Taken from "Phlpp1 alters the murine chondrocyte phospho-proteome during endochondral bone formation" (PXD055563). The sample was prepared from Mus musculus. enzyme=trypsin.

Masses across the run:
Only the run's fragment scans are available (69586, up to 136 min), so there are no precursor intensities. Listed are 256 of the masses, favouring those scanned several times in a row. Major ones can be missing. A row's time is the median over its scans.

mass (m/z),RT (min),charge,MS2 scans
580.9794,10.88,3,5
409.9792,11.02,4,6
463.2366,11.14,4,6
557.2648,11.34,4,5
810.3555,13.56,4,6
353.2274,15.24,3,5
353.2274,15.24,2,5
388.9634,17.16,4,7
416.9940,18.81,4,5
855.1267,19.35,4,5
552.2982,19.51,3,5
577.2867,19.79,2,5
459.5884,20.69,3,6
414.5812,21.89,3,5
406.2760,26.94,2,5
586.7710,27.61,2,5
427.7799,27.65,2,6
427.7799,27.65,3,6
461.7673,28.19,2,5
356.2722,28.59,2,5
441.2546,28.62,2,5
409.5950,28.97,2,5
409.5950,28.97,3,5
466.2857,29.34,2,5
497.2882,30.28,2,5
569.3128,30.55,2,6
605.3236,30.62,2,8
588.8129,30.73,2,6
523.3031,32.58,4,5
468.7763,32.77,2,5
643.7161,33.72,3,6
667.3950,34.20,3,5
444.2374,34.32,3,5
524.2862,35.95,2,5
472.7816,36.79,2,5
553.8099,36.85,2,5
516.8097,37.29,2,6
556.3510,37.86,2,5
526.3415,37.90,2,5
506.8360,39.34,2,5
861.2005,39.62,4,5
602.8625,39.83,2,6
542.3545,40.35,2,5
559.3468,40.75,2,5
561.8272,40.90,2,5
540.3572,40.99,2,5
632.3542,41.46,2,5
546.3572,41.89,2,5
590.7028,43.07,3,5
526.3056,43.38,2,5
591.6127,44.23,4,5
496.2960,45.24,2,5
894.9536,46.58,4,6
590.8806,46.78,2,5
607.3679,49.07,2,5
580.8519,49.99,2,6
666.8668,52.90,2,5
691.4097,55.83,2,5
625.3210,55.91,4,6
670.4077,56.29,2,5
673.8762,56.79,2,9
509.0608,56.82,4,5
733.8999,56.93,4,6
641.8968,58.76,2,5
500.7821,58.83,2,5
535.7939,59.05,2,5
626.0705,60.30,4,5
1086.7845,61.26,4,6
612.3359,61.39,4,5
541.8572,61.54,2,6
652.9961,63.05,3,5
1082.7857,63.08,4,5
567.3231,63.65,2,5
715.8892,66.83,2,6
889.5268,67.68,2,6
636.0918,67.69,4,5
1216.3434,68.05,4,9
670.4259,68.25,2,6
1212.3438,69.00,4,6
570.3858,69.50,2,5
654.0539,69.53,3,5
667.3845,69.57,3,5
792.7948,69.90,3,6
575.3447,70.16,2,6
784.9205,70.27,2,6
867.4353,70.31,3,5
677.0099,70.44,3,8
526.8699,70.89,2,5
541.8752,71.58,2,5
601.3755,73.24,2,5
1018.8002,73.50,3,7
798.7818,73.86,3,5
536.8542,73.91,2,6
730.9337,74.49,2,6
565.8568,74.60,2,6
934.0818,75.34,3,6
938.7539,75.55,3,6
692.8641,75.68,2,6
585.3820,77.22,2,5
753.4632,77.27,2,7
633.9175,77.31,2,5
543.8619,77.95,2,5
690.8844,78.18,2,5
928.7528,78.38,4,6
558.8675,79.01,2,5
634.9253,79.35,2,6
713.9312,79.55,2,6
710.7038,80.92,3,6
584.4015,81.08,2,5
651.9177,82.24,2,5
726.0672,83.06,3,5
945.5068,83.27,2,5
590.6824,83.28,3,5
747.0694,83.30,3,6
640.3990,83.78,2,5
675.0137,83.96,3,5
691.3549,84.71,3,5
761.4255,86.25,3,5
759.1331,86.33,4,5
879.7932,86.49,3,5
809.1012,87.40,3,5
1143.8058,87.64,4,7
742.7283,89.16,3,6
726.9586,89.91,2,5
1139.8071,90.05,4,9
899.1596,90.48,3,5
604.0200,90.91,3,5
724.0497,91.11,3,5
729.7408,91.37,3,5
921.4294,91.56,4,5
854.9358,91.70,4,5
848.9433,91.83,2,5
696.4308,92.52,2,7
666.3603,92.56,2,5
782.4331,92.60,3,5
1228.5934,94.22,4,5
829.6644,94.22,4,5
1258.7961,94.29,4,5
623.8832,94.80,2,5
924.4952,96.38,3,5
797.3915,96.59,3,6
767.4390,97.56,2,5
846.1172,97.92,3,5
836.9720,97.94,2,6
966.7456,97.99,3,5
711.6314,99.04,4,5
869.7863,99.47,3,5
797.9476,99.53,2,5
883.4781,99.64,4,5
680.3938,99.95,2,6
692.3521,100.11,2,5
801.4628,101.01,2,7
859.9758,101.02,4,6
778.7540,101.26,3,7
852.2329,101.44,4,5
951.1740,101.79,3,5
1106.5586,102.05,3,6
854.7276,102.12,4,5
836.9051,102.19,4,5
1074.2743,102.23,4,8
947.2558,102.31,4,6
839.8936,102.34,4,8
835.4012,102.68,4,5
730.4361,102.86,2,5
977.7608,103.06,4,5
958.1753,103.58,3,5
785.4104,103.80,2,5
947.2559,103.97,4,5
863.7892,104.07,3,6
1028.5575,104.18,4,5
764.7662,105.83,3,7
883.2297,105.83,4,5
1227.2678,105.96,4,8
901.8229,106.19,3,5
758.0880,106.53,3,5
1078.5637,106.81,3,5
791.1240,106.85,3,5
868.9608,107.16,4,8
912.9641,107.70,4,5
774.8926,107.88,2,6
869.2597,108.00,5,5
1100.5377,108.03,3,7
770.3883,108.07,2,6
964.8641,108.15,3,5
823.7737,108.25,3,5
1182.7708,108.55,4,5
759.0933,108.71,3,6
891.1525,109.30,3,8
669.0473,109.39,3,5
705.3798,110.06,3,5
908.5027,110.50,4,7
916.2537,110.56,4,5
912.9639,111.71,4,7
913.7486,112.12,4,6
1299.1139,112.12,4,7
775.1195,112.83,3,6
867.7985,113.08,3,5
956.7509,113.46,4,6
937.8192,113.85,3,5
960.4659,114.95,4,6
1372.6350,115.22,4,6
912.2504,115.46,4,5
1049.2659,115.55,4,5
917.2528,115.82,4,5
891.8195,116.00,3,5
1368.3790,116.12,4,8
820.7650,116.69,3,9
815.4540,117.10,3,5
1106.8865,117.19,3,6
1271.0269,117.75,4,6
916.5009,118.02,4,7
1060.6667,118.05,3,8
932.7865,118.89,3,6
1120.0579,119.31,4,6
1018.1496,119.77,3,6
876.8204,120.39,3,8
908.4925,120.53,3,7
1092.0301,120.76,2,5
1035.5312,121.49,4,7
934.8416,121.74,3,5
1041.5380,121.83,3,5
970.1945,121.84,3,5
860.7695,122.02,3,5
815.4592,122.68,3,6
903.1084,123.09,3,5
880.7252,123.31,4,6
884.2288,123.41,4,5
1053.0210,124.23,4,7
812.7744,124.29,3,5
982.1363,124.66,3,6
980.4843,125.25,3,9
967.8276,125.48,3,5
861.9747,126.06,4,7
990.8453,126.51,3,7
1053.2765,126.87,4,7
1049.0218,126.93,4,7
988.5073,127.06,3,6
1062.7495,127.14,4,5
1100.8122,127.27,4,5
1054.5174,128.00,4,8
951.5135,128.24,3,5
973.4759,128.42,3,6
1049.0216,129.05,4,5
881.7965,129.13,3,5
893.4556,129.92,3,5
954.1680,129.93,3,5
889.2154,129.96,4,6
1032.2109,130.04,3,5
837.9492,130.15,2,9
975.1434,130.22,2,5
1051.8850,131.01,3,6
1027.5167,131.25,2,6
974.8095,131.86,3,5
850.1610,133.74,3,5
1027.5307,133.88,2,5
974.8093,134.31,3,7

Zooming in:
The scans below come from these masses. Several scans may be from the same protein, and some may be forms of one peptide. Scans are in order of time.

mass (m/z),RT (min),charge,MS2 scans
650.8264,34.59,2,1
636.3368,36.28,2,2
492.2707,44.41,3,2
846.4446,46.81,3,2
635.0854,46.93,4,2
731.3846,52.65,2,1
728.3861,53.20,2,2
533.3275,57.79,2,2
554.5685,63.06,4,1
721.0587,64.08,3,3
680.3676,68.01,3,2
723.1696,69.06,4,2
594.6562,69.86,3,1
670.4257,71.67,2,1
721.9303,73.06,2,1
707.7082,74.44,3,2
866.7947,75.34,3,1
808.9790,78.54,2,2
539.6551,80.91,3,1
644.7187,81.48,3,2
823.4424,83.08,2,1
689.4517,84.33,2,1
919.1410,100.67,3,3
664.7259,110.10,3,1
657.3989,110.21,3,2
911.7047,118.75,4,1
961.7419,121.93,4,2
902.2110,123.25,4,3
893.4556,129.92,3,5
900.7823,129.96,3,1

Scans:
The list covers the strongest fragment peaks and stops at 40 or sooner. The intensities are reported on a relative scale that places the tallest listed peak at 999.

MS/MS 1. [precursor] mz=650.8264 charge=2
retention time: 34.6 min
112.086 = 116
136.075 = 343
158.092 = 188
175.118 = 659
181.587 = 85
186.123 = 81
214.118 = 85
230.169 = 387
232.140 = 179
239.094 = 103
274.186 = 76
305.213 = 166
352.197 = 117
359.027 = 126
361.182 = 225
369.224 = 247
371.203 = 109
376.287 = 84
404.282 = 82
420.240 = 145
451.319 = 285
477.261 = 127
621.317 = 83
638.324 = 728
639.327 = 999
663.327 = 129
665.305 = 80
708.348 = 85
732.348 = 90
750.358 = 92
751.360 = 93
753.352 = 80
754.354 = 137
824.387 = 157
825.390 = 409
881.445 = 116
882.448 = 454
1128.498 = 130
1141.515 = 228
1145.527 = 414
Plausible peptides:
  (+304.21)-GDAN(+0.98)SYNVR (99%)
Source protein: Ephrin type-A receptor 2 (Epha2, Q03145)
Marked peaks: 112.09 = Imm-R-NH3, 136.08 = Imm-Y, 158.09 = y_1-NH3, 175.12 = y_1, 274.19 = y_2, 305.21 = intact tag, 371.20 = y_3-NH3, 477.26 = b_2, 638.32 = y_5, 663.33 = b_4, 732.35 = b_5-H2O, 750.36 = b_5, 753.35 = y_6, 824.39 = y_7

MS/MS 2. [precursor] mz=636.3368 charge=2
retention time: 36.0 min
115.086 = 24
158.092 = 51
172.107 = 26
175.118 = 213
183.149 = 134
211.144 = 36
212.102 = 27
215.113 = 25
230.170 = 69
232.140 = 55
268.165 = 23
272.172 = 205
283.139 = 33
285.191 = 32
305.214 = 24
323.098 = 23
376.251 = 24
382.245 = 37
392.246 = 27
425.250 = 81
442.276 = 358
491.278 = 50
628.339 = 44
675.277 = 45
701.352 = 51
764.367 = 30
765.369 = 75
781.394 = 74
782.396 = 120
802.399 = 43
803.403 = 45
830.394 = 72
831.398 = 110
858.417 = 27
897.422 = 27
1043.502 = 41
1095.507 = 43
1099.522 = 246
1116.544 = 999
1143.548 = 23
Plausible peptides:
  (+304.21)-ADH(+15.99)GEPIGR (75%)
  something else (25%)
Source protein: Heat shock protein HSP 90-beta (Hsp90ab1, P11499), if the peptide is right
Marked peaks: 158.09 = y_1-NH3, 175.12 = y_1, 215.11 = y_2-NH3, 232.14 = y_2, 268.17 = internal PIG, 305.21 = intact tag, 376.25 = b_1, 425.25 = y_4-NH3, 442.28 = y_4, 491.28 = b_2, 628.34 = y_6, 701.35 = b_4, 764.37 = y_7-NH3, 781.39 = y_7, 802.40 = a_5, 830.39 = b_5

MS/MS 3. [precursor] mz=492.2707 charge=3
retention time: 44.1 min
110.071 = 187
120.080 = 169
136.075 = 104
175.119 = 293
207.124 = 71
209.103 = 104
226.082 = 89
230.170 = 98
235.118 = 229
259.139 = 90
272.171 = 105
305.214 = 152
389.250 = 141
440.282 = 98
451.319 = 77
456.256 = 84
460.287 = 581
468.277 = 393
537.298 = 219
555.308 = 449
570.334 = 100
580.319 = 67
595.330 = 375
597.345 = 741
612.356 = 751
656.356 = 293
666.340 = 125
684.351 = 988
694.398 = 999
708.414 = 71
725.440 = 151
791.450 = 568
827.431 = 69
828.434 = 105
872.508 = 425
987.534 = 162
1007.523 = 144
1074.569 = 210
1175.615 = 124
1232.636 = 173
Plausible peptides:
  (+304.21)-YSEPPHALTR (99%)
Source protein: Ephrin type-A receptor 2 (Epha2, Q03145)
Marked peaks: 110.07 = Imm-H, 136.08 = Imm-Y, 175.12 = y_1, 207.12 = internal PH-CO, 209.10 = internal HA, 235.12 = internal PH, 259.14 = y_2-NH3, 305.21 = intact tag, 389.25 = y_3, 440.28 = a_1, 460.29 = y_4, 468.28 = b_1, 537.30 = b_2-H2O, 555.31 = b_2, 580.32 = y_5-NH3, 597.35 = y_5, 656.36 = a_3, 666.34 = b_3-H2O, 684.35 = b_3, 694.40 = y_6, 791.45 = y_7, 1007.52 = y_9

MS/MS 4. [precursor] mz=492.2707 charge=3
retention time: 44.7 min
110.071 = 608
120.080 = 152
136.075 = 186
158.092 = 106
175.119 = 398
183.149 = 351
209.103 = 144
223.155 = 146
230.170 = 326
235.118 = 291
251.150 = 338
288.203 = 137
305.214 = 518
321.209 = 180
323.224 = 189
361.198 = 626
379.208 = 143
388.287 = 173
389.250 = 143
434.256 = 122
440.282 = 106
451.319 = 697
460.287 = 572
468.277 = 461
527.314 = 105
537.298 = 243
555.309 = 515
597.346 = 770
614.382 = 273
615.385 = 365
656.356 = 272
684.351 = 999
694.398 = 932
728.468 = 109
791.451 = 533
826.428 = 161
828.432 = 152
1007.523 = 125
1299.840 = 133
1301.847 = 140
Same precursor as scan 3. Shared peaks include scan 3's b_3, y_1, y_3, y_4, y_5, y_6, y_7 and y_9.
Plausible peptides:
  (+304.21)-YSEPPHALTR (99%)
Source protein: Ephrin type-A receptor 2 (Epha2, Q03145)
Marked peaks: 110.07 = Imm-H, 136.08 = Imm-Y, 158.09 = y_1-NH3, 175.12 = y_1, 209.10 = internal HA, 235.12 = internal PH, 305.21 = intact tag, 389.25 = y_3, 440.28 = a_1, 460.29 = y_4, 468.28 = b_1, 527.31 = a_2, 537.30 = b_2-H2O, 555.31 = b_2, 597.35 = y_5, 656.36 = a_3, 684.35 = b_3, 694.40 = y_6, 791.45 = y_7, 1007.52 = y_9

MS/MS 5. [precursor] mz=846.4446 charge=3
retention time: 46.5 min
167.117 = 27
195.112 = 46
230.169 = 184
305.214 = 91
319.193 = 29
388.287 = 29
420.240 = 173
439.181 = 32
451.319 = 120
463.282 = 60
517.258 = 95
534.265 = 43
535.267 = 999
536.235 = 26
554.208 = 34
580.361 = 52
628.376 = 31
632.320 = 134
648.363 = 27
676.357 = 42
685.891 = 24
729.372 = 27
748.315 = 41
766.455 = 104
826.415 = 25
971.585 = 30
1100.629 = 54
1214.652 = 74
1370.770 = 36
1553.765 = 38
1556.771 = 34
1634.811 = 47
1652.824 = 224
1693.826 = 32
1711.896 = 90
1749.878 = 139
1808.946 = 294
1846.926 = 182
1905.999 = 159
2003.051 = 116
Plausible peptides:
  (+304.21)-DDPPPPEDDENK(+304.21)EK(+304.21) (99%)
Source protein: S-phase kinase-associated protein 1 (Skp1, Q9WTX5)
Marked peaks: 167.12 = internal PP-CO, 195.11 = internal PP, 305.21 = intact tag, 420.24 = b_1, 439.18 = internal PPED, 451.32 = y_1, 517.26 = b_2-H2O, 535.27 = b_2, 536.24 = internal PPPED, 554.21 = internal PPEDD, 580.36 = y_2, 628.38 = y_5^2, 632.32 = b_3, 685.89 = y_6^2, 729.37 = b_4, 1370.77 = y_6, 1711.90 = y_9, 1808.95 = y_10, 1906.00 = y_11, 2003.05 = y_12

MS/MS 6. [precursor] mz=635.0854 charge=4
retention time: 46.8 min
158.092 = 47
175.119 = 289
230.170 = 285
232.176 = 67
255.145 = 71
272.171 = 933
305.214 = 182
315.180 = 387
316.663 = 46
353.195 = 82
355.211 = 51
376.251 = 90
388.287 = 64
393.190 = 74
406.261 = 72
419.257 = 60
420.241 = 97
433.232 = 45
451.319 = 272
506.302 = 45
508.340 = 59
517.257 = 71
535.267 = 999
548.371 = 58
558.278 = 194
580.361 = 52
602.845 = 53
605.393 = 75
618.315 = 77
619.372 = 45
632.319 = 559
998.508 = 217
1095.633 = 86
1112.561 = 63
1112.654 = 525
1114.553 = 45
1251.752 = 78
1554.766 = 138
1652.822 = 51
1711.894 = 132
Same neutral mass as scan 5, in a different charge state and at about the same time. The peaks in common include scan 5's b_1, b_2, b_3, y_1, y_2 and y_9.
Plausible peptides:
  (+304.21)-DDPPPPEDDENK(+304.21)EK(+304.21) (99%)
Source protein: S-phase kinase-associated protein 1 (Skp1, Q9WTX5)
Marked peaks: 305.21 = intact tag, 419.26 = y_5^3, 420.24 = b_1, 451.32 = y_1, 517.26 = b_2-H2O, 535.27 = b_2, 580.36 = y_2, 619.37 = y_5-H2O^2, 632.32 = b_3, 1711.89 = y_9

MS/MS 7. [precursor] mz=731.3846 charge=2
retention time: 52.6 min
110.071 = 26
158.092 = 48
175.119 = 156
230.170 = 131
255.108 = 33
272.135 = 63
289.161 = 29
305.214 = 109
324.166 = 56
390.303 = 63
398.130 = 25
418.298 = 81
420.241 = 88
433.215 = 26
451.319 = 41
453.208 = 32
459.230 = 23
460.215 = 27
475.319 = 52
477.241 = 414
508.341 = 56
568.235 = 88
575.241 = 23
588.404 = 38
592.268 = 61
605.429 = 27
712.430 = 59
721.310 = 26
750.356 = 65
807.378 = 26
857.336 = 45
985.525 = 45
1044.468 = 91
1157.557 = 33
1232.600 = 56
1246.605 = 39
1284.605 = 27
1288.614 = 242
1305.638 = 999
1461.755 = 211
Plausible peptides:
  (+304.21)-LGIH(+15.99)EDSTNR (90%)
Source protein: Heat shock protein HSP 90-beta (Hsp90ab1, P11499)
Marked peaks: 110.07 = Imm-H, 158.09 = y_1-NH3, 175.12 = y_1, 272.14 = y_2-NH3, 289.16 = y_2, 305.21 = intact tag, 324.17 = internal GIH(+15.99), 390.30 = a_1, 398.13 = internal H(+15.99)ED, 418.30 = b_1, 453.21 = internal GIH(+15.99)E, 459.23 = y_4-H2O, 460.22 = y_4-NH3, 475.32 = b_2, 477.24 = y_4, 575.24 = y_5-NH3, 588.40 = b_3, 592.27 = y_5, 721.31 = y_6, 857.34 = y_7-NH3, 985.53 = b_6, 1044.47 = y_9, 1461.76 = precursor

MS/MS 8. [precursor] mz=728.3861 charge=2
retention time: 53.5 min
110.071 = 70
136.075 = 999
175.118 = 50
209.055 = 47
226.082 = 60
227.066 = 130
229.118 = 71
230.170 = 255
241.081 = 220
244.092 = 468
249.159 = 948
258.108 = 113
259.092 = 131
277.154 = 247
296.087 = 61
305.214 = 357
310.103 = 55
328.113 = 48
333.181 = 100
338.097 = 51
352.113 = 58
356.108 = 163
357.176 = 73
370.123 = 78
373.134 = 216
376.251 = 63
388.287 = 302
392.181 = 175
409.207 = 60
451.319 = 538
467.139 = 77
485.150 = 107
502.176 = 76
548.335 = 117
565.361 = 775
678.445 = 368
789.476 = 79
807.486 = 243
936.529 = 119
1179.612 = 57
Plausible peptides:
  YIDQEELNK(+304.21) (99%)
Source protein: Heat shock protein HSP 90-beta (Hsp90ab1, P11499) (or a close relative)
Marked peaks: 136.08 = Imm-Y, 229.12 = internal ID, 241.08 = internal EE-H2O, 244.09 = internal DQ, 249.16 = a_2, 258.11 = internal QE, 259.09 = internal EE, 277.15 = b_2, 305.21 = intact tag, 357.18 = internal IDQ, 373.13 = internal DQE, 392.18 = b_3, 451.32 = y_1, 502.18 = internal DQEE, 548.34 = y_2-NH3, 565.36 = y_2, 678.45 = y_3, 789.48 = y_4-H2O, 807.49 = y_4, 936.53 = y_5, 1179.61 = y_7

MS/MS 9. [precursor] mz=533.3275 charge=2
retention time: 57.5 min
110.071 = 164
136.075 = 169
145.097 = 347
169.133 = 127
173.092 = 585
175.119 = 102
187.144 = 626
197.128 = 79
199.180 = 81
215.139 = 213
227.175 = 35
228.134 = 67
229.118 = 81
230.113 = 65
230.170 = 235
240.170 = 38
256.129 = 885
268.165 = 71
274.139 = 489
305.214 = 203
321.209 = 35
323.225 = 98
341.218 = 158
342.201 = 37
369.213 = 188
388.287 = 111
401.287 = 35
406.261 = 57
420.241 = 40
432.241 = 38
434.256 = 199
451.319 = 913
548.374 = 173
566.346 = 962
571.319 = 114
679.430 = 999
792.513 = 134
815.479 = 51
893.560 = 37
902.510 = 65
Plausible peptides:
  TATILDK(+304.21) (98%)
Source protein: CD63 antigen (Cd63, P41731) (or a close relative)
Marked peaks: 145.10 = a_2, 173.09 = b_2, 187.14 = internal TI-CO, 197.13 = internal TI-H2O, 199.18 = internal IL-CO, 215.14 = internal TI, 227.18 = internal IL, 229.12 = internal LD, 256.13 = b_3-H2O, 274.14 = b_3, 305.21 = intact tag, 342.20 = internal ILD, 369.21 = b_4-H2O, 451.32 = y_1, 566.35 = y_2, 679.43 = y_3, 792.51 = y_4, 893.56 = y_5

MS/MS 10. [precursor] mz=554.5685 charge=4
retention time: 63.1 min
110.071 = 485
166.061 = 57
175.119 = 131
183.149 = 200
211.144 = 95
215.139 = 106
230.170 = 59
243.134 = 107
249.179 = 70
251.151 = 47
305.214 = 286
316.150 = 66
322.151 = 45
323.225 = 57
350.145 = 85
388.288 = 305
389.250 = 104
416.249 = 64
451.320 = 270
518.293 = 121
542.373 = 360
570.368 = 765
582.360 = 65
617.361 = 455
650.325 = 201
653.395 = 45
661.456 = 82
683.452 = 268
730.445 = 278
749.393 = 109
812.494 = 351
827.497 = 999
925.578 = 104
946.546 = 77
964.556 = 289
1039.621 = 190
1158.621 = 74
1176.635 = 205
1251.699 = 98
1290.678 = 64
Plausible peptides:
  K(+304.21)HLEINPDHPIVETLR (95%)
Source protein: Heat shock protein HSP 90-beta (Hsp90ab1, P11499)
Marked peaks: 110.07 = Imm-H, 175.12 = y_1, 183.15 = internal PI-CO, 211.14 = internal PI, 215.14 = internal TL, 243.13 = internal LE, 251.15 = internal HL, 305.21 = intact tag, 350.15 = internal PDH, 389.25 = y_3, 518.29 = y_4, 542.37 = a_2, 570.37 = b_2, 617.36 = y_5, 683.45 = b_3, 730.45 = y_6, 812.49 = b_4, 827.50 = y_7, 925.58 = b_5, 946.55 = y_8-H2O, 964.56 = y_8, 1039.62 = b_6, 1158.62 = y_10-H2O, 1176.64 = y_10, 1251.70 = b_8, 1290.68 = y_11

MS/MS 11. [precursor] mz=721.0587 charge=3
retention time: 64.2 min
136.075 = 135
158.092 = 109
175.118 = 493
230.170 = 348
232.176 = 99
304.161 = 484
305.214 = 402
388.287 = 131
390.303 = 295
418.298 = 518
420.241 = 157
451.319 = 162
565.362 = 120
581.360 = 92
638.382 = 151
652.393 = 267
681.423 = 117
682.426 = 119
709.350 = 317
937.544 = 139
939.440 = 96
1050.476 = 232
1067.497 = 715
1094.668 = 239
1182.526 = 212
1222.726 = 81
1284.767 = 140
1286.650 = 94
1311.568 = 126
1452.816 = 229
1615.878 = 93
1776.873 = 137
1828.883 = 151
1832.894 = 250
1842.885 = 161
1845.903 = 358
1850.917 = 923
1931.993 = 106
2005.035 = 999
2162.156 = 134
Plausible peptides:
  (+304.21)-LK(+304.21)EDQTEYLEER (99%)
Source protein: Heat shock protein HSP 90-beta (Hsp90ab1, P11499) (or a close relative)
Marked peaks: 136.08 = Imm-Y, 158.09 = y_1-NH3, 175.12 = y_1, 304.16 = y_2, 305.21 = intact tag, 390.30 = a_1, 418.30 = b_1, 709.35 = y_5, 939.44 = y_7, 1050.48 = y_8-NH3, 1067.50 = y_8, 1094.67 = b_4, 1182.53 = y_9, 1222.73 = b_5, 1311.57 = y_10, 1452.82 = b_7, 1615.88 = b_8

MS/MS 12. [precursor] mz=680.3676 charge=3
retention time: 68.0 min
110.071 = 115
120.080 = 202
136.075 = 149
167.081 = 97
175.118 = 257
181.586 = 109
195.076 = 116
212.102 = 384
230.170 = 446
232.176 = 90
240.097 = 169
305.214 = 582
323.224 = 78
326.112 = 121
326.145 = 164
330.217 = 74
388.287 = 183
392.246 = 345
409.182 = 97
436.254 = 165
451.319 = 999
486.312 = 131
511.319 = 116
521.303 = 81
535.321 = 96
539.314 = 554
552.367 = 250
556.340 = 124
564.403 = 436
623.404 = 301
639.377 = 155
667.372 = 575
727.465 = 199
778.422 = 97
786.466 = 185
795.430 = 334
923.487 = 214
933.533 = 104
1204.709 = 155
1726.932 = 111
Plausible peptides:
  (+304.21)-SFQQQM(+15.99)QNYLK(+304.21) (99%)
Source protein: CD63 antigen (Cd63, P41731)
Marked peaks: 120.08 = Imm-F, 136.08 = Imm-Y, 305.21 = intact tag, 392.25 = b_1, 451.32 = y_1, 511.32 = a_2, 521.30 = b_2-H2O, 539.31 = b_2, 564.40 = y_2, 639.38 = a_3, 667.37 = b_3, 727.47 = y_3, 795.43 = b_4, 923.49 = b_5

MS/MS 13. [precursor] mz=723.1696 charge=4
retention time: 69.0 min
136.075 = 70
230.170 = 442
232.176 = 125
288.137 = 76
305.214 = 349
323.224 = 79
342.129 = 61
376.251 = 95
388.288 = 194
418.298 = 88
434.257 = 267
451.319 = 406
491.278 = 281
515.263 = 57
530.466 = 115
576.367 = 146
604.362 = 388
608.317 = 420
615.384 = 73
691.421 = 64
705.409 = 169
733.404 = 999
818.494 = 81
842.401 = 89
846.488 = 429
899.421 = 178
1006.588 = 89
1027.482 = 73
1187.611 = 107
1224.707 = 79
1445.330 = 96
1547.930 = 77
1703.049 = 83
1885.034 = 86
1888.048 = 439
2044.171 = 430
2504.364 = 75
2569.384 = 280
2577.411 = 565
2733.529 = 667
Plausible peptides:
  (+304.21)-EGLELPEDEEEK(+304.21)K(+304.21)K(+304.21) (99%)
Source protein: Heat shock protein HSP 90-beta (Hsp90ab1, P11499) (or a close relative)
Marked peaks: 305.21 = intact tag, 342.13 = internal PED, 434.26 = b_1, 451.32 = y_1, 491.28 = b_2, 576.37 = a_3, 604.36 = b_3, 705.41 = a_4, 733.40 = b_4, 818.49 = a_5, 846.49 = b_5, 1187.61 = b_8, 1445.33 = precursor^2, 1703.05 = y_6, 2044.17 = y_9

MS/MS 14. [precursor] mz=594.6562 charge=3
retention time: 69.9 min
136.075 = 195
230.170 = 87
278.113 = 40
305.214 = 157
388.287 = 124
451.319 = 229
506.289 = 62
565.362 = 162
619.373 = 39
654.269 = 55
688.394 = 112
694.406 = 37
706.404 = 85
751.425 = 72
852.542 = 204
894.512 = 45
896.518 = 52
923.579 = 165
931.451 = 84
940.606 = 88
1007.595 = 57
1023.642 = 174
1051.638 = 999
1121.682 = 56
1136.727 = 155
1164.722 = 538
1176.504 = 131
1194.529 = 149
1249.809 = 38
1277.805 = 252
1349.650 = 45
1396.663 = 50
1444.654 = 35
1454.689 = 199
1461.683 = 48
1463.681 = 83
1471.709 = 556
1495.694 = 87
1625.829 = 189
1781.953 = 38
Plausible peptides:
  (+304.21)-YIDQEELNK(+304.21) + a sodium ion in place of a proton (+21.982 Da) (site open) (25%)
  something else (75%)
Source protein: Heat shock protein HSP 90-beta (Hsp90ab1, P11499) (or a close relative), if the peptide is right
Marked peaks: 136.08 = Imm-Y, 305.21 = intact tag, 451.32 = y_1, 565.36 = y_2, 1781.95 = precursor

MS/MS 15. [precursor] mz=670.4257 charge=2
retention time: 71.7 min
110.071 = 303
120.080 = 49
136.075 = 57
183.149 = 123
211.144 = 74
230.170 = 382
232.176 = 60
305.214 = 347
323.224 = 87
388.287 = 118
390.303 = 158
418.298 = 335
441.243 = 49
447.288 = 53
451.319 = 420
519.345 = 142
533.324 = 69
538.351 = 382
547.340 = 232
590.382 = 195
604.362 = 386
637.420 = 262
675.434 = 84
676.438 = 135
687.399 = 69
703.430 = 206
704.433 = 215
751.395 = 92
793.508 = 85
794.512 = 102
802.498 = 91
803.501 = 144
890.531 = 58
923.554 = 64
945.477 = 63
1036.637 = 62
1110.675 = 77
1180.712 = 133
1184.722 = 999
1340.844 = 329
Plausible peptides:
  (+304.21)-LEGVVSK(+304.21) (99%)
Source protein: Ephrin type-A receptor 2 (Epha2, Q03145)
Marked peaks: 305.21 = intact tag, 390.30 = a_1, 418.30 = b_1, 451.32 = y_1, 519.35 = a_2, 538.35 = y_2, 547.34 = b_2, 604.36 = b_3, 637.42 = y_3, 675.43 = a_4, 703.43 = b_4, 793.51 = y_5, 802.50 = b_5

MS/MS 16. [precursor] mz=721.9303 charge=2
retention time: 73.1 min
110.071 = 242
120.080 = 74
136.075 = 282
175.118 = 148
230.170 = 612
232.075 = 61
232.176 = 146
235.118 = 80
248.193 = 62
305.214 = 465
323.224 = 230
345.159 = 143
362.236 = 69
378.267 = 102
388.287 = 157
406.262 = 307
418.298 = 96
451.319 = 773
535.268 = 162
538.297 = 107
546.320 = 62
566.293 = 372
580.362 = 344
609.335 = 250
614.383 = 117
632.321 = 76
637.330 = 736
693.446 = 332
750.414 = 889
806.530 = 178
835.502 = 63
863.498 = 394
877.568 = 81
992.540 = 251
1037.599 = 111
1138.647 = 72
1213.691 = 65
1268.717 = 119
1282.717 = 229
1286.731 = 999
Plausible peptides:
  (+304.21)-TC(+57.02)ALLEK(+304.21) (99%)
Source protein: Aspartyl/asparaginyl beta-hydroxylase (Asph, Q8BSY0)
Marked peaks: 232.08 = internal C(+57.02)A, 305.21 = intact tag, 345.16 = internal C(+57.02)AL, 378.27 = a_1, 406.26 = b_1, 451.32 = y_1, 538.30 = a_2, 566.29 = b_2, 580.36 = y_2, 609.34 = a_3, 637.33 = b_3, 693.45 = y_3, 750.41 = b_4, 806.53 = y_4, 835.50 = a_5, 863.50 = b_5, 877.57 = y_5, 992.54 = b_6, 1037.60 = y_6

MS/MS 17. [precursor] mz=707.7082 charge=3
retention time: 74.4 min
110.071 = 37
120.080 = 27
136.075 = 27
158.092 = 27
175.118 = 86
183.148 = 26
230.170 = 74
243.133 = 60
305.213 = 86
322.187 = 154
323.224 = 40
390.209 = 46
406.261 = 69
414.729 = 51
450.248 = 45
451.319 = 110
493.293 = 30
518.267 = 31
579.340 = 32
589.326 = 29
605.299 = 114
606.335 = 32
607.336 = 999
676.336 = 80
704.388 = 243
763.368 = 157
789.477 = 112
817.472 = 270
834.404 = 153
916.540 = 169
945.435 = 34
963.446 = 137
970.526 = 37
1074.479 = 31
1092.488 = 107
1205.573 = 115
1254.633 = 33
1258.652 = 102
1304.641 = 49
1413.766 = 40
Plausible peptides:
  (+304.21)-TSNPLVLEEASASQAGSR (99%)
Source protein: ATP-binding cassette sub-family F member 3 (Abcf3, Q8K268)
Marked peaks: 158.09 = y_1-NH3, 175.12 = y_1, 243.13 = internal LE, 305.21 = intact tag, 390.21 = y_4, 406.26 = b_1, 493.29 = b_2, 518.27 = y_5, 579.34 = a_3, 589.33 = b_3-H2O, 605.30 = y_6, 607.34 = b_3, 676.34 = y_7, 704.39 = b_4, 763.37 = y_8, 789.48 = a_5, 817.47 = b_5, 834.40 = y_9, 916.54 = b_6, 945.44 = y_10-H2O, 963.45 = y_10, 1074.48 = y_11-H2O, 1092.49 = y_11, 1205.57 = y_12, 1304.64 = y_13

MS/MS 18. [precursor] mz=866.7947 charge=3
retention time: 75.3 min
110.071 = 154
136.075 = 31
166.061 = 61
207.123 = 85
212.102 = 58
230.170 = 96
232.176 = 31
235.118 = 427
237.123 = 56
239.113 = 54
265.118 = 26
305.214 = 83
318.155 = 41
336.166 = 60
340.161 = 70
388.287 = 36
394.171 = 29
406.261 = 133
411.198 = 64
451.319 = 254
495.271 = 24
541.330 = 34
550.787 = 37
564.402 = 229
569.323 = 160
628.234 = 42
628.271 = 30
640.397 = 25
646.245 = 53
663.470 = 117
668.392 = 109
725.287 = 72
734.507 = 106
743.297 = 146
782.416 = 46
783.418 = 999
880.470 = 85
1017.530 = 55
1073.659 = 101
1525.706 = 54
Plausible peptides:
  (+304.21)-TYVDPHTYEDPNQAVLK(+304.21) (99%)
Source protein: Ephrin type-A receptor 2 (Epha2, Q03145)
Marked peaks: 110.07 = Imm-H, 136.08 = Imm-Y, 207.12 = internal PH-CO, 212.10 = internal PN, 235.12 = internal PH, 237.12 = internal TY-CO, 239.11 = internal HT, 265.12 = internal TY, 305.21 = intact tag, 318.16 = internal PHT-H2O, 336.17 = internal PHT, 340.16 = internal PNQ, 406.26 = b_1, 411.20 = internal PNQA, 451.32 = y_1, 541.33 = a_2, 550.79 = b_7-H2O^2, 564.40 = y_2, 569.32 = b_2, 628.27 = internal PHTYE, 640.40 = a_3, 663.47 = y_3, 668.39 = b_3, 734.51 = y_4, 743.30 = internal PHTYED, 782.42 = y_11-H2O^2, 783.42 = b_4, 880.47 = b_5, 1017.53 = b_6, 1073.66 = y_7, 1525.71 = b_10

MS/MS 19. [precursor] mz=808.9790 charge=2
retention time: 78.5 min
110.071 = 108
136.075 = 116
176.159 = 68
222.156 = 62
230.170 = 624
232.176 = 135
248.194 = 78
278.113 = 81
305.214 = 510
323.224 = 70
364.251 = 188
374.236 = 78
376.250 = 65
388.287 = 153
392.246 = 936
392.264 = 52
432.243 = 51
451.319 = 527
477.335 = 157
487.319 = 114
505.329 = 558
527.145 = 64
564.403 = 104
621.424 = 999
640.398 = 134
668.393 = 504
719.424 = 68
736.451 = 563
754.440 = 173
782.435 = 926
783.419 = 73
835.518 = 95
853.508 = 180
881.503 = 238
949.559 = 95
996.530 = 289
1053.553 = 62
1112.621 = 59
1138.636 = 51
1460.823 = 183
Plausible peptides:
  (+304.21)-SLYNVN(+0.98)GLK(+304.21) (99%)
Source protein: Aspartyl/asparaginyl beta-hydroxylase (Asph, Q8BSY0)
Marked peaks: 136.08 = Imm-Y, 278.11 = internal YN, 305.21 = intact tag, 364.25 = a_1, 392.25 = b_1, 451.32 = y_1, 477.34 = a_2, 487.32 = b_2-H2O, 505.33 = b_2, 564.40 = y_2, 621.42 = y_3, 640.40 = a_3, 668.39 = b_3, 719.42 = y_4-NH3, 736.45 = y_4, 754.44 = a_4, 782.44 = b_4, 835.52 = y_5, 853.51 = a_5, 881.50 = b_5, 949.56 = y_6, 996.53 = b_6, 1053.55 = b_7, 1112.62 = y_7

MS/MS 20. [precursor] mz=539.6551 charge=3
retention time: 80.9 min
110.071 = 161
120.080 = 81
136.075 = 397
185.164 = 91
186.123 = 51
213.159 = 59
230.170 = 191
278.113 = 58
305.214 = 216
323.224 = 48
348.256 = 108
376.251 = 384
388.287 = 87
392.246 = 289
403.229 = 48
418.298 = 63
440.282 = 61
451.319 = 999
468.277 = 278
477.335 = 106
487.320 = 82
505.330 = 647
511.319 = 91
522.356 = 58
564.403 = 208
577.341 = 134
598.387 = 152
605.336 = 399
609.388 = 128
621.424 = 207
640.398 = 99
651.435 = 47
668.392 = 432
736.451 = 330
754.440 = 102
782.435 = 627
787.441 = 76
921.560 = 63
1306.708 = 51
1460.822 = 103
The same neutral mass as scan 19, at another charge, but 2 min later. Shared peaks include scan 19's b_1, b_2, b_3, b_4, y_1, y_2, y_3 and y_4.
Plausible peptides:
  (+304.21)-SLYNVN(+0.98)GLK(+304.21) (99%)
Source protein: Aspartyl/asparaginyl beta-hydroxylase (Asph, Q8BSY0)
Marked peaks: 136.08 = Imm-Y, 278.11 = internal YN, 305.21 = intact tag, 392.25 = b_1, 451.32 = y_1, 477.34 = a_2, 487.32 = b_2-H2O, 505.33 = b_2, 564.40 = y_2, 621.42 = y_3, 640.40 = a_3, 668.39 = b_3, 736.45 = y_4, 754.44 = a_4, 782.44 = b_4

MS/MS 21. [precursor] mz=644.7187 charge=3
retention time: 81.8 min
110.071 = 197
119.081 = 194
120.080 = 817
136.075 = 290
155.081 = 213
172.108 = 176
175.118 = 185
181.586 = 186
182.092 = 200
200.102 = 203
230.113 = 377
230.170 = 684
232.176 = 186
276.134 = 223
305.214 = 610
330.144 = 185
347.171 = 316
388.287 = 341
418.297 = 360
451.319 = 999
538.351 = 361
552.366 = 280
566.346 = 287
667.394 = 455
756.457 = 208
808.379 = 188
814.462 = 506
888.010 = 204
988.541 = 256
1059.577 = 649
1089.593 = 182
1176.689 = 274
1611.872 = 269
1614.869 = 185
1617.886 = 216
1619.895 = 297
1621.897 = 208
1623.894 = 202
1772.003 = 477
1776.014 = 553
Plausible peptides:
  (+304.21)-K(+304.21)FYEAFSK(+304.21) (90%)
Source protein: Heat shock protein HSP 90-beta (Hsp90ab1, P11499)
Marked peaks: 120.08 = Imm-F, 136.08 = Imm-Y, 305.21 = intact tag, 451.32 = y_1, 538.35 = y_2, 756.46 = y_4, 1176.69 = b_4

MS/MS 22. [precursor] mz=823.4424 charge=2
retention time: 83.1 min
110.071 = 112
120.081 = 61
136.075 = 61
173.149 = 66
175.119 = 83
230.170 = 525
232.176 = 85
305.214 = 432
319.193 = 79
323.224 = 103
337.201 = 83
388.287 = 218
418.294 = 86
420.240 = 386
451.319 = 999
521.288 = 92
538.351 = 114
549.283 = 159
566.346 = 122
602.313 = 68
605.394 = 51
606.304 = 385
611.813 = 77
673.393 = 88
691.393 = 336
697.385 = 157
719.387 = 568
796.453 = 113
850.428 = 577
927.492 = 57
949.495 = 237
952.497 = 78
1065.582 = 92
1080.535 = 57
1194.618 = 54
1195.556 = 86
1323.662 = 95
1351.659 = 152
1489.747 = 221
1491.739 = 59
Plausible peptides:
  (+304.21)-DEGLMVMDK(+304.21) (99%)
Source protein: Aspartyl/asparaginyl beta-hydroxylase (Asph, Q8BSY0)
Marked peaks: 305.21 = intact tag, 420.24 = b_1, 451.32 = y_1, 521.29 = a_2, 549.28 = b_2, 566.35 = y_2, 606.30 = b_3, 691.39 = a_4, 697.39 = y_3, 719.39 = b_4, 796.45 = y_4, 850.43 = b_5, 927.49 = y_5, 949.50 = b_6, 1080.54 = b_7, 1195.56 = b_8

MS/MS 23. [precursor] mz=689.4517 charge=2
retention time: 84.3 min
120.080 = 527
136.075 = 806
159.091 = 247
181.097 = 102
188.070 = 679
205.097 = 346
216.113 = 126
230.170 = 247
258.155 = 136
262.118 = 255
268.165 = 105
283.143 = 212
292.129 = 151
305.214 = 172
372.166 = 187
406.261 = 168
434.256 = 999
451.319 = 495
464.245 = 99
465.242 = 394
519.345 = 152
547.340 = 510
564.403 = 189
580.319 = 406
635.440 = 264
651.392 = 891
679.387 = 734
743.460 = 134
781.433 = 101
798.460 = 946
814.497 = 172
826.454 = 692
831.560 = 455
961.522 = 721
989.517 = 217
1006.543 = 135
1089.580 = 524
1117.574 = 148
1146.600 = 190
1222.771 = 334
Plausible peptides:
  (+304.21)-EIPVAIK(+304.21) (75%)
  (+304.21)-ELPVAIK(+304.21) (20%)
I/L variants: identical fragment masses.
Source protein: Ephrin type-A receptor 2 (Epha2, Q03145) (or a close relative)
Marked peaks under the best match: 268.17 = internal PVA, 305.21 = intact tag, 406.26 = a_1, 434.26 = b_1, 451.32 = y_1, 519.35 = a_2, 547.34 = b_2, 564.40 = y_2, 635.44 = y_3, 743.46 = b_4, 814.50 = b_5, 831.56 = y_5

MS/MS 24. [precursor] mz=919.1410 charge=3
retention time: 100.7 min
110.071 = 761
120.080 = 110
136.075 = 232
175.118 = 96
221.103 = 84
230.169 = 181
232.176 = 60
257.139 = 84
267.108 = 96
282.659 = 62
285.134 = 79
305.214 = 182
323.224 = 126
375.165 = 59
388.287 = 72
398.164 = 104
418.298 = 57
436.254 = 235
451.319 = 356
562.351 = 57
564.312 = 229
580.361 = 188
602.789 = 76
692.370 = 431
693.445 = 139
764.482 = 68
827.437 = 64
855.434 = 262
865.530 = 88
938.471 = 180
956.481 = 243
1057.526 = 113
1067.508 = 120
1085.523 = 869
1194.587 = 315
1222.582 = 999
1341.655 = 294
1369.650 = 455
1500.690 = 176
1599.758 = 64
Plausible peptides:
  (+304.21)-MQQYTEHFMVAGYTAIEK(+304.21) (99%)
Source protein: Ephrin type-A receptor 2 (Epha2, Q03145)
Marked peaks: 110.07 = Imm-H, 120.08 = Imm-F, 136.08 = Imm-Y, 257.14 = internal HF-CO, 267.11 = internal EH, 285.13 = internal HF, 305.21 = intact tag, 436.25 = b_1, 451.32 = y_1, 562.35 = y_2-H2O, 564.31 = b_2, 580.36 = y_2, 602.79 = b_7-H2O^2, 692.37 = b_3, 693.45 = y_3, 764.48 = y_4, 827.44 = y_12-NH3^2, 855.43 = b_4, 865.53 = y_5, 938.47 = b_5-H2O, 956.48 = b_5, 1057.53 = a_6, 1067.51 = b_6-H2O, 1085.52 = b_6, 1194.59 = a_7, 1222.58 = b_7, 1341.66 = a_8, 1369.65 = b_8, 1500.69 = b_9, 1599.76 = b_10

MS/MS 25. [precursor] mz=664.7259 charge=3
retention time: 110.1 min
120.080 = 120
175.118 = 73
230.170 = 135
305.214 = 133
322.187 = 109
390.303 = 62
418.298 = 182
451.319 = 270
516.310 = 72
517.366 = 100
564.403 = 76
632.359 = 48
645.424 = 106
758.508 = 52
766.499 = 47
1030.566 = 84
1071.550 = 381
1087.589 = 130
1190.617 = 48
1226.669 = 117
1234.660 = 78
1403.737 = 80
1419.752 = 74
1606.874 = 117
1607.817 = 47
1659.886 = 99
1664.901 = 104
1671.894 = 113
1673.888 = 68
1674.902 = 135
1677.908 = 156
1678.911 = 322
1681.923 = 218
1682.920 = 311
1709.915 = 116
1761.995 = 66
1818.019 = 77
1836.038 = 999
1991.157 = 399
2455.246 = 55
Plausible peptides:
  (+304.21)-LVQLFPSDTTLK(+304.21) with a sodium ion in place of a proton (+21.982 Da); the site is not settled (90%)
Source protein: Aspartyl/asparaginyl beta-hydroxylase (Asph, Q8BSY0)
Marked peaks: 120.08 = Imm-F, 305.21 = intact tag, 390.30 = a_1, 418.30 = b_1, 451.32 = y_1, 517.37 = b_2, 564.40 = y_2, 645.42 = b_3, 758.51 = b_4, 766.50 = y_4, 1087.59 = y_7, 1226.67 = b_8, 1234.66 = y_8

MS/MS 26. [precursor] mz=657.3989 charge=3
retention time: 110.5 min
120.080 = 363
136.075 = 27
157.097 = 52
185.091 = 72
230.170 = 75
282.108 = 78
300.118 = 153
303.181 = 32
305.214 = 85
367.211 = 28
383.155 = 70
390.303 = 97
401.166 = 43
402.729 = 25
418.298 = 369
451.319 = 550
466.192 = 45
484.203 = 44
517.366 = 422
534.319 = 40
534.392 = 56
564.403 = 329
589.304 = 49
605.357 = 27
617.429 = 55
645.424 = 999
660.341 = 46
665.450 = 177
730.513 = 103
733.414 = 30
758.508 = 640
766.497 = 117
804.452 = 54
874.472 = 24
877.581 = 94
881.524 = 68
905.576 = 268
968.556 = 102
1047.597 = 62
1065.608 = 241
Against scan 25, this peptide measures about 21.98 Da lighter. Recurring here: scan 25's b_1, b_2, b_3, b_4, y_1, y_2 and y_4. Shifted by that mass: scan 25's y_7 to 1065.61.
Plausible peptides:
  (+304.21)-LVQLFPSDTTLK(+304.21) (99%)
Source protein: Aspartyl/asparaginyl beta-hydroxylase (Asph, Q8BSY0)
Marked peaks: 120.08 = Imm-F, 157.10 = internal PS-CO, 185.09 = internal PS, 282.11 = internal PSD-H2O, 300.12 = internal PSD, 305.21 = intact tag, 390.30 = a_1, 401.17 = internal PSDT, 418.30 = b_1, 451.32 = y_1, 517.37 = b_2, 564.40 = y_2, 617.43 = a_3, 645.42 = b_3, 665.45 = y_3, 730.51 = a_4, 758.51 = b_4, 766.50 = y_4, 877.58 = a_5, 881.52 = y_5, 905.58 = b_5, 968.56 = y_6, 1047.60 = y_7-H2O, 1065.61 = y_7

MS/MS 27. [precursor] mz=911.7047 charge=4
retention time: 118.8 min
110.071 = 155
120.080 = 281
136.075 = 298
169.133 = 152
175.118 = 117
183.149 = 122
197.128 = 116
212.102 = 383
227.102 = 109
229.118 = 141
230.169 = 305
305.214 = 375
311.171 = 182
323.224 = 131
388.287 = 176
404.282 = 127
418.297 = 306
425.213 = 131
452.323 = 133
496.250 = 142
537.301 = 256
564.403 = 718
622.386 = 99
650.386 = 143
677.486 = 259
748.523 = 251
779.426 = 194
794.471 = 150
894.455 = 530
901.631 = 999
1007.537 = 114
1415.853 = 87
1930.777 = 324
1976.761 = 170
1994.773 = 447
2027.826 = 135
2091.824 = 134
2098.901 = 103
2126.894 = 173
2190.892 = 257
Plausible peptides:
  (+304.21)-TMLEDLGM(+15.99)DDEGDDDPVPLPNVNAAILK(+304.21) plus a sodium ion in place of a proton (+21.982 Da), site not determined (35%)
  something else (65%)
Source protein: S-phase kinase-associated protein 1 (Skp1, Q9WTX5), if the peptide is right
Marked peaks: 305.21 = intact tag, 311.17 = internal PNV, 425.21 = internal PNVN, 496.25 = internal PNVNA, 537.30 = b_2, 564.40 = y_2, 622.39 = y_9^2, 650.39 = b_3, 677.49 = y_3, 748.52 = y_4, 779.43 = b_4, 894.46 = b_5, 1007.54 = b_6, 1930.78 = b_15-CH4SO, 1976.76 = b_15-H2O, 1994.77 = b_15, 2027.83 = b_16-CH4SO, 2091.82 = b_16, 2126.89 = b_17-CH4SO, 2190.89 = b_17

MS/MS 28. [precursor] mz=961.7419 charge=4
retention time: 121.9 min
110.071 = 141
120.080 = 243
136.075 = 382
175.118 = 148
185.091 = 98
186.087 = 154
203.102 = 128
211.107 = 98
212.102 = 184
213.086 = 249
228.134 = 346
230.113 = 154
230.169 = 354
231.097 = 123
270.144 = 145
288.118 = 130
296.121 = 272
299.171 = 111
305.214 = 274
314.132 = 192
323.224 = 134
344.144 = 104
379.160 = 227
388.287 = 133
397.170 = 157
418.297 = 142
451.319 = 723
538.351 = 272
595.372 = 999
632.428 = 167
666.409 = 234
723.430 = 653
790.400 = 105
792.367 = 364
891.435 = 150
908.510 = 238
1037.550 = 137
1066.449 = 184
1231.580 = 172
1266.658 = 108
Plausible peptides:
  TEGFSVTLDDLAPDTTYLVQVQALTQEGQGAGSK(+304.21) (90%)
Source protein: Ephrin type-A receptor 2 (Epha2, Q03145)
Marked peaks: 120.08 = Imm-F, 136.08 = Imm-Y, 186.09 = internal GQ, 203.10 = a_2, 212.10 = internal TQ-H2O, 213.09 = b_2-H2O, 228.13 = internal VQ, 230.11 = internal TQ, 231.10 = b_2, 288.12 = b_3, 296.12 = internal PDT-H2O, 299.17 = internal VQA, 305.21 = intact tag, 314.13 = internal PDT, 344.14 = internal LDD, 451.32 = y_1, 538.35 = y_2, 595.37 = y_3, 666.41 = y_4, 723.43 = y_5, 908.51 = y_7, 1037.55 = y_8, 1231.58 = b_12-H2O, 1266.66 = y_10

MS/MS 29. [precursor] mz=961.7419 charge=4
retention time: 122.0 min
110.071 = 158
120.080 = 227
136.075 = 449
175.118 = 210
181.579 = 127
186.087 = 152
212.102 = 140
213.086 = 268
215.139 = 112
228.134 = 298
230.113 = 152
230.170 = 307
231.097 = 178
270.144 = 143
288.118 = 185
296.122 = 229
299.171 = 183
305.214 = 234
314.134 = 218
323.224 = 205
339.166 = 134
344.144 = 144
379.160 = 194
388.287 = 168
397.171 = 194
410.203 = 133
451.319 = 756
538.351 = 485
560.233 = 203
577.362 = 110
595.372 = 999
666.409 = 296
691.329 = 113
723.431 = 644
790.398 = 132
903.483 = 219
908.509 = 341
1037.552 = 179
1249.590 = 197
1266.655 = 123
The same precursor as scan 28 and at about the same time. The peaks in common include scan 28's y_1, y_2, y_3, y_4, y_5, y_7, y_8 and y_10.
Plausible peptides:
  TEGFSVTLDDLAPDTTYLVQVQALTQEGQGAGSK(+304.21) (90%)
Source protein: Ephrin type-A receptor 2 (Epha2, Q03145)
Marked peaks: 120.08 = Imm-F, 136.08 = Imm-Y, 186.09 = internal GQ, 212.10 = internal TQ-H2O, 213.09 = b_2-H2O, 215.14 = internal TL, 228.13 = internal VQ, 230.11 = internal TQ, 231.10 = b_2, 288.12 = b_3, 296.12 = internal PDT-H2O, 299.17 = internal VQA, 305.21 = intact tag, 314.13 = internal PDT, 344.14 = internal LDD, 451.32 = y_1, 538.35 = y_2, 577.36 = y_3-H2O, 595.37 = y_3, 666.41 = y_4, 691.33 = internal PDTTYL, 723.43 = y_5, 903.48 = y_15^2, 908.51 = y_7, 1037.55 = y_8, 1249.59 = b_12, 1266.66 = y_10

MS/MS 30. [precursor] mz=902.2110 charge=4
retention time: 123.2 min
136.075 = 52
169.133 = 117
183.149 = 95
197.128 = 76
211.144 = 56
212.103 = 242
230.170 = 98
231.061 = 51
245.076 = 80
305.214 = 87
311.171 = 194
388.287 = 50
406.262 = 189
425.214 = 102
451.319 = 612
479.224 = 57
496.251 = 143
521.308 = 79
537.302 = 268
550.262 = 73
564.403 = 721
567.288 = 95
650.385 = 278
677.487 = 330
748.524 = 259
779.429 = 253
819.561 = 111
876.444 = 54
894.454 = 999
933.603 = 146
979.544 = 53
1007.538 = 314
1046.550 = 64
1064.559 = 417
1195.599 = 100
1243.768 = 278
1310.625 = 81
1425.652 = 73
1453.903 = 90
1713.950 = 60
Plausible peptides:
  (+304.21)-TMLEDLGMDDEGDDDPVPLPNVNAAILK(+304.21) (99%)
Source protein: S-phase kinase-associated protein 1 (Skp1, Q9WTX5)
Marked peaks: 169.13 = internal PV-CO, 183.15 = internal PL-CO, 197.13 = internal PV, 211.14 = internal PL, 212.10 = internal PN, 231.06 = internal DD, 245.08 = internal ED, 305.21 = intact tag, 311.17 = internal PNV, 406.26 = b_1, 425.21 = internal PNVN, 451.32 = y_1, 496.25 = internal PNVNA, 521.31 = internal PLPNV, 537.30 = b_2, 564.40 = y_2, 567.29 = internal PNVNAA, 650.39 = b_3, 677.49 = y_3, 748.52 = y_4, 779.43 = b_4, 819.56 = y_5, 876.44 = b_5-H2O, 894.45 = b_5, 933.60 = y_6, 979.54 = a_6, 1007.54 = b_6, 1046.55 = b_7-H2O, 1064.56 = b_7, 1195.60 = b_8, 1243.77 = y_9, 1310.63 = b_9, 1425.65 = b_10, 1453.90 = y_11

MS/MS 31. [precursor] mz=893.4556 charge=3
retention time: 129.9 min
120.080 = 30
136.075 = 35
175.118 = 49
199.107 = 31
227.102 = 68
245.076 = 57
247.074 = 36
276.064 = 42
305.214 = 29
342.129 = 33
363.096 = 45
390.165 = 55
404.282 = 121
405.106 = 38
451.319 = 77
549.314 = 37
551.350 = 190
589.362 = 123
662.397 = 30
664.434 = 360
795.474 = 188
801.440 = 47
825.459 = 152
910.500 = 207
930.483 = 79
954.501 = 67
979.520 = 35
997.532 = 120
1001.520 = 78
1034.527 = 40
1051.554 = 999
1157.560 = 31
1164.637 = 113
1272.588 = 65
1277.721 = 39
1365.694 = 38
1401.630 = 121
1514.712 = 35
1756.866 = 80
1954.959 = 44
Plausible peptides:
  (+304.21)-VFIMDSC(+57.02)DELIPEYLNFIR (99%)
Source protein: Heat shock protein HSP 90-beta (Hsp90ab1, P11499)
Marked peaks: 120.08 = Imm-F, 136.08 = Imm-Y, 175.12 = y_1, 199.11 = internal PE-CO, 227.10 = internal PE, 245.08 = internal DE, 247.07 = internal MD, 276.06 = internal C(+57.02)D, 305.21 = intact tag, 363.10 = internal DSC(+57.02), 390.17 = internal PEY, 404.28 = b_1, 405.11 = internal C(+57.02)DE, 549.31 = y_4, 551.35 = b_2, 662.40 = y_5, 664.43 = b_3, 795.47 = b_4, 825.46 = y_6, 910.50 = b_5, 954.50 = y_7, 979.52 = b_6-H2O, 997.53 = b_6, 1034.53 = y_8-NH3, 1051.55 = y_8, 1157.56 = b_7, 1164.64 = y_9, 1272.59 = b_8, 1277.72 = y_10, 1401.63 = b_9, 1514.71 = b_10

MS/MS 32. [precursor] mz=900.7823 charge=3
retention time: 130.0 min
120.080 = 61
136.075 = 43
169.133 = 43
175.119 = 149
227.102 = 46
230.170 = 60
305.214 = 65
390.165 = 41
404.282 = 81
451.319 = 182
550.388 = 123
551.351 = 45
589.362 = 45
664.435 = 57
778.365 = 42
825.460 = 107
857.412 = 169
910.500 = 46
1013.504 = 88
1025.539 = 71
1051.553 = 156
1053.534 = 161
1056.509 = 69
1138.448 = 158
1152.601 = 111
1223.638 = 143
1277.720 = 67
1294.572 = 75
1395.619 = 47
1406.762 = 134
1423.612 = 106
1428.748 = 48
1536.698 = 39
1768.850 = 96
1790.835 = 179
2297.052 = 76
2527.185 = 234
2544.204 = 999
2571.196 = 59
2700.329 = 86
Relative to scan 31, the neutral mass is about 21.98 Da heavier. Recurring here: that scan's b_1, b_2, b_3, y_1, y_6, y_8 and y_10. Moved by the same mass: that scan's b_8 to 1294.57, b_9 to 1423.61, b_10 to 1536.70.
Plausible peptides:
  (+304.21)-VFIMDSC(+57.02)DELIPEYLNFIR + a sodium ion in place of a proton (+21.982 Da) (site open) (90%)
Source protein: Heat shock protein HSP 90-beta (Hsp90ab1, P11499)
Marked peaks: 120.08 = Imm-F, 136.08 = Imm-Y, 175.12 = y_1, 305.21 = intact tag, 390.17 = internal PEY, 404.28 = b_1, 551.35 = b_2, 664.44 = b_3, 825.46 = y_6, 1051.55 = y_8, 1277.72 = y_10, 1294.57 = b_8, 1395.62 = a_9, 1406.76 = y_11, 1423.61 = b_9, 1536.70 = b_10, 1768.85 = y_14, 2297.05 = y_18, 2700.33 = precursor

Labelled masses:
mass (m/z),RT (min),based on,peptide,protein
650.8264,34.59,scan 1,(+304.21)-GDAN(+0.98)SYNVR,Epha2
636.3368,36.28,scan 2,(+304.21)-ADH(+15.99)GEPIGR (uncertain),"Hsp90ab1, if the peptide is right"
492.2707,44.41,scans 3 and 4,(+304.21)-YSEPPHALTR,Epha2
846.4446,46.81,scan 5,(+304.21)-DDPPPPEDDENK(+304.21)EK(+304.21),Skp1
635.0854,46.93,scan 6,(+304.21)-DDPPPPEDDENK(+304.21)EK(+304.21),Skp1
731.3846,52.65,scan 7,(+304.21)-LGIH(+15.99)EDSTNR,Hsp90ab1
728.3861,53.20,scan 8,YIDQEELNK(+304.21),Hsp90ab1 (or a close relative)
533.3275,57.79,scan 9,TATILDK(+304.21),Cd63 (or a close relative)
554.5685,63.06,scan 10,K(+304.21)HLEINPDHPIVETLR,Hsp90ab1
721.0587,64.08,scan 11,(+304.21)-LK(+304.21)EDQTEYLEER,Hsp90ab1 (or a close relative)
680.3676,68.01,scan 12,(+304.21)-SFQQQM(+15.99)QNYLK(+304.21),Cd63
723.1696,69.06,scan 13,(+304.21)-EGLELPEDEEEK(+304.21)K(+304.21)K(+304.21),Hsp90ab1 (or a close relative)
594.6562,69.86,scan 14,(+304.21)-YIDQEELNK(+304.21) with a sodium ion in place of a proton (+21.982 Da) (unlocalised) (only a guess),"Hsp90ab1 (or a close relative), if the peptide is right"
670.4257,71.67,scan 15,(+304.21)-LEGVVSK(+304.21),Epha2
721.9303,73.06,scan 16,(+304.21)-TC(+57.02)ALLEK(+304.21),Asph
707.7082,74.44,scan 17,(+304.21)-TSNPLVLEEASASQAGSR,Abcf3
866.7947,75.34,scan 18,(+304.21)-TYVDPHTYEDPNQAVLK(+304.21),Epha2
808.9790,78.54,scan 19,(+304.21)-SLYNVN(+0.98)GLK(+304.21),Asph
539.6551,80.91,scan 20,(+304.21)-SLYNVN(+0.98)GLK(+304.21),Asph
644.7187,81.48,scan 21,(+304.21)-K(+304.21)FYEAFSK(+304.21),Hsp90ab1
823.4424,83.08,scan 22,(+304.21)-DEGLMVMDK(+304.21),Asph
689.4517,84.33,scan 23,(+304.21)-EIPVAIK(+304.21) (I or L uncertain),Epha2 (or a close relative)
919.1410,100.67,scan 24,(+304.21)-MQQYTEHFMVAGYTAIEK(+304.21),Epha2
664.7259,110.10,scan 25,(+304.21)-LVQLFPSDTTLK(+304.21) with a sodium ion in place of a proton (+21.982 Da) (unlocalised),Asph
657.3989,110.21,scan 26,(+304.21)-LVQLFPSDTTLK(+304.21),Asph
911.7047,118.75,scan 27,"(+304.21)-TMLEDLGM(+15.99)DDEGDDDPVPLPNVNAAILK(+304.21), carrying a sodium ion in place of a proton (+21.982 Da) at an undetermined site (only a guess)","Skp1, if the peptide is right"
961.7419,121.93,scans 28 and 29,TEGFSVTLDDLAPDTTYLVQVQALTQEGQGAGSK(+304.21),Epha2
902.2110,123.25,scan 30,(+304.21)-TMLEDLGMDDEGDDDPVPLPNVNAAILK(+304.21),Skp1
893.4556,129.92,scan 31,(+304.21)-VFIMDSC(+57.02)DELIPEYLNFIR,Hsp90ab1
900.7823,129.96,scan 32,(+304.21)-VFIMDSC(+57.02)DELIPEYLNFIR with a sodium ion in place of a proton (+21.982 Da) (unlocalised),Hsp90ab1

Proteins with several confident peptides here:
- Scans 1, 3, 4, 15, 18, 23, 24, 28 and 29: 7 peptides of Ephrin type-A receptor 2 (Epha2, Q03145). These scans cover residues 386-395, 478-486, 488-521, 588-604, 641-647, 679-685 and 919-936 of its 977 residues. 1 of the peptides could also come from a close relative.
- Scans 5, 6 and 30: 2 peptides of S-phase kinase-associated protein 1 (Skp1, Q9WTX5). These scans cover residues 29-56 and 67-80 of its 163 residues. Scan 27 may belong here too.
- Scans 7, 8, 10, 11, 13, 21, 31 and 32: 7 peptides of Heat shock protein HSP 90-beta (Hsp90ab1, P11499). These scans cover residues 185-196, 276-284, 360-378, 428-435, 439-448, 539-552 and 624-639 of its 724 residues. 3 of the peptides could also come from a close relative. Scans 2 and 14 may belong here too.
- Scans 9 and 12: 2 peptides of CD63 antigen (Cd63, P41731). These scans cover residues 118-128 and 132-138 of its 238 residues. 1 of the peptides could also come from a close relative.
- Scans 16, 19, 20, 22, 25 and 26: 4 peptides of Aspartyl/asparaginyl beta-hydroxylase (Asph, Q8BSY0). These scans cover residues 429-440, 546-554, 582-590 and 630-636 of its 741 residues.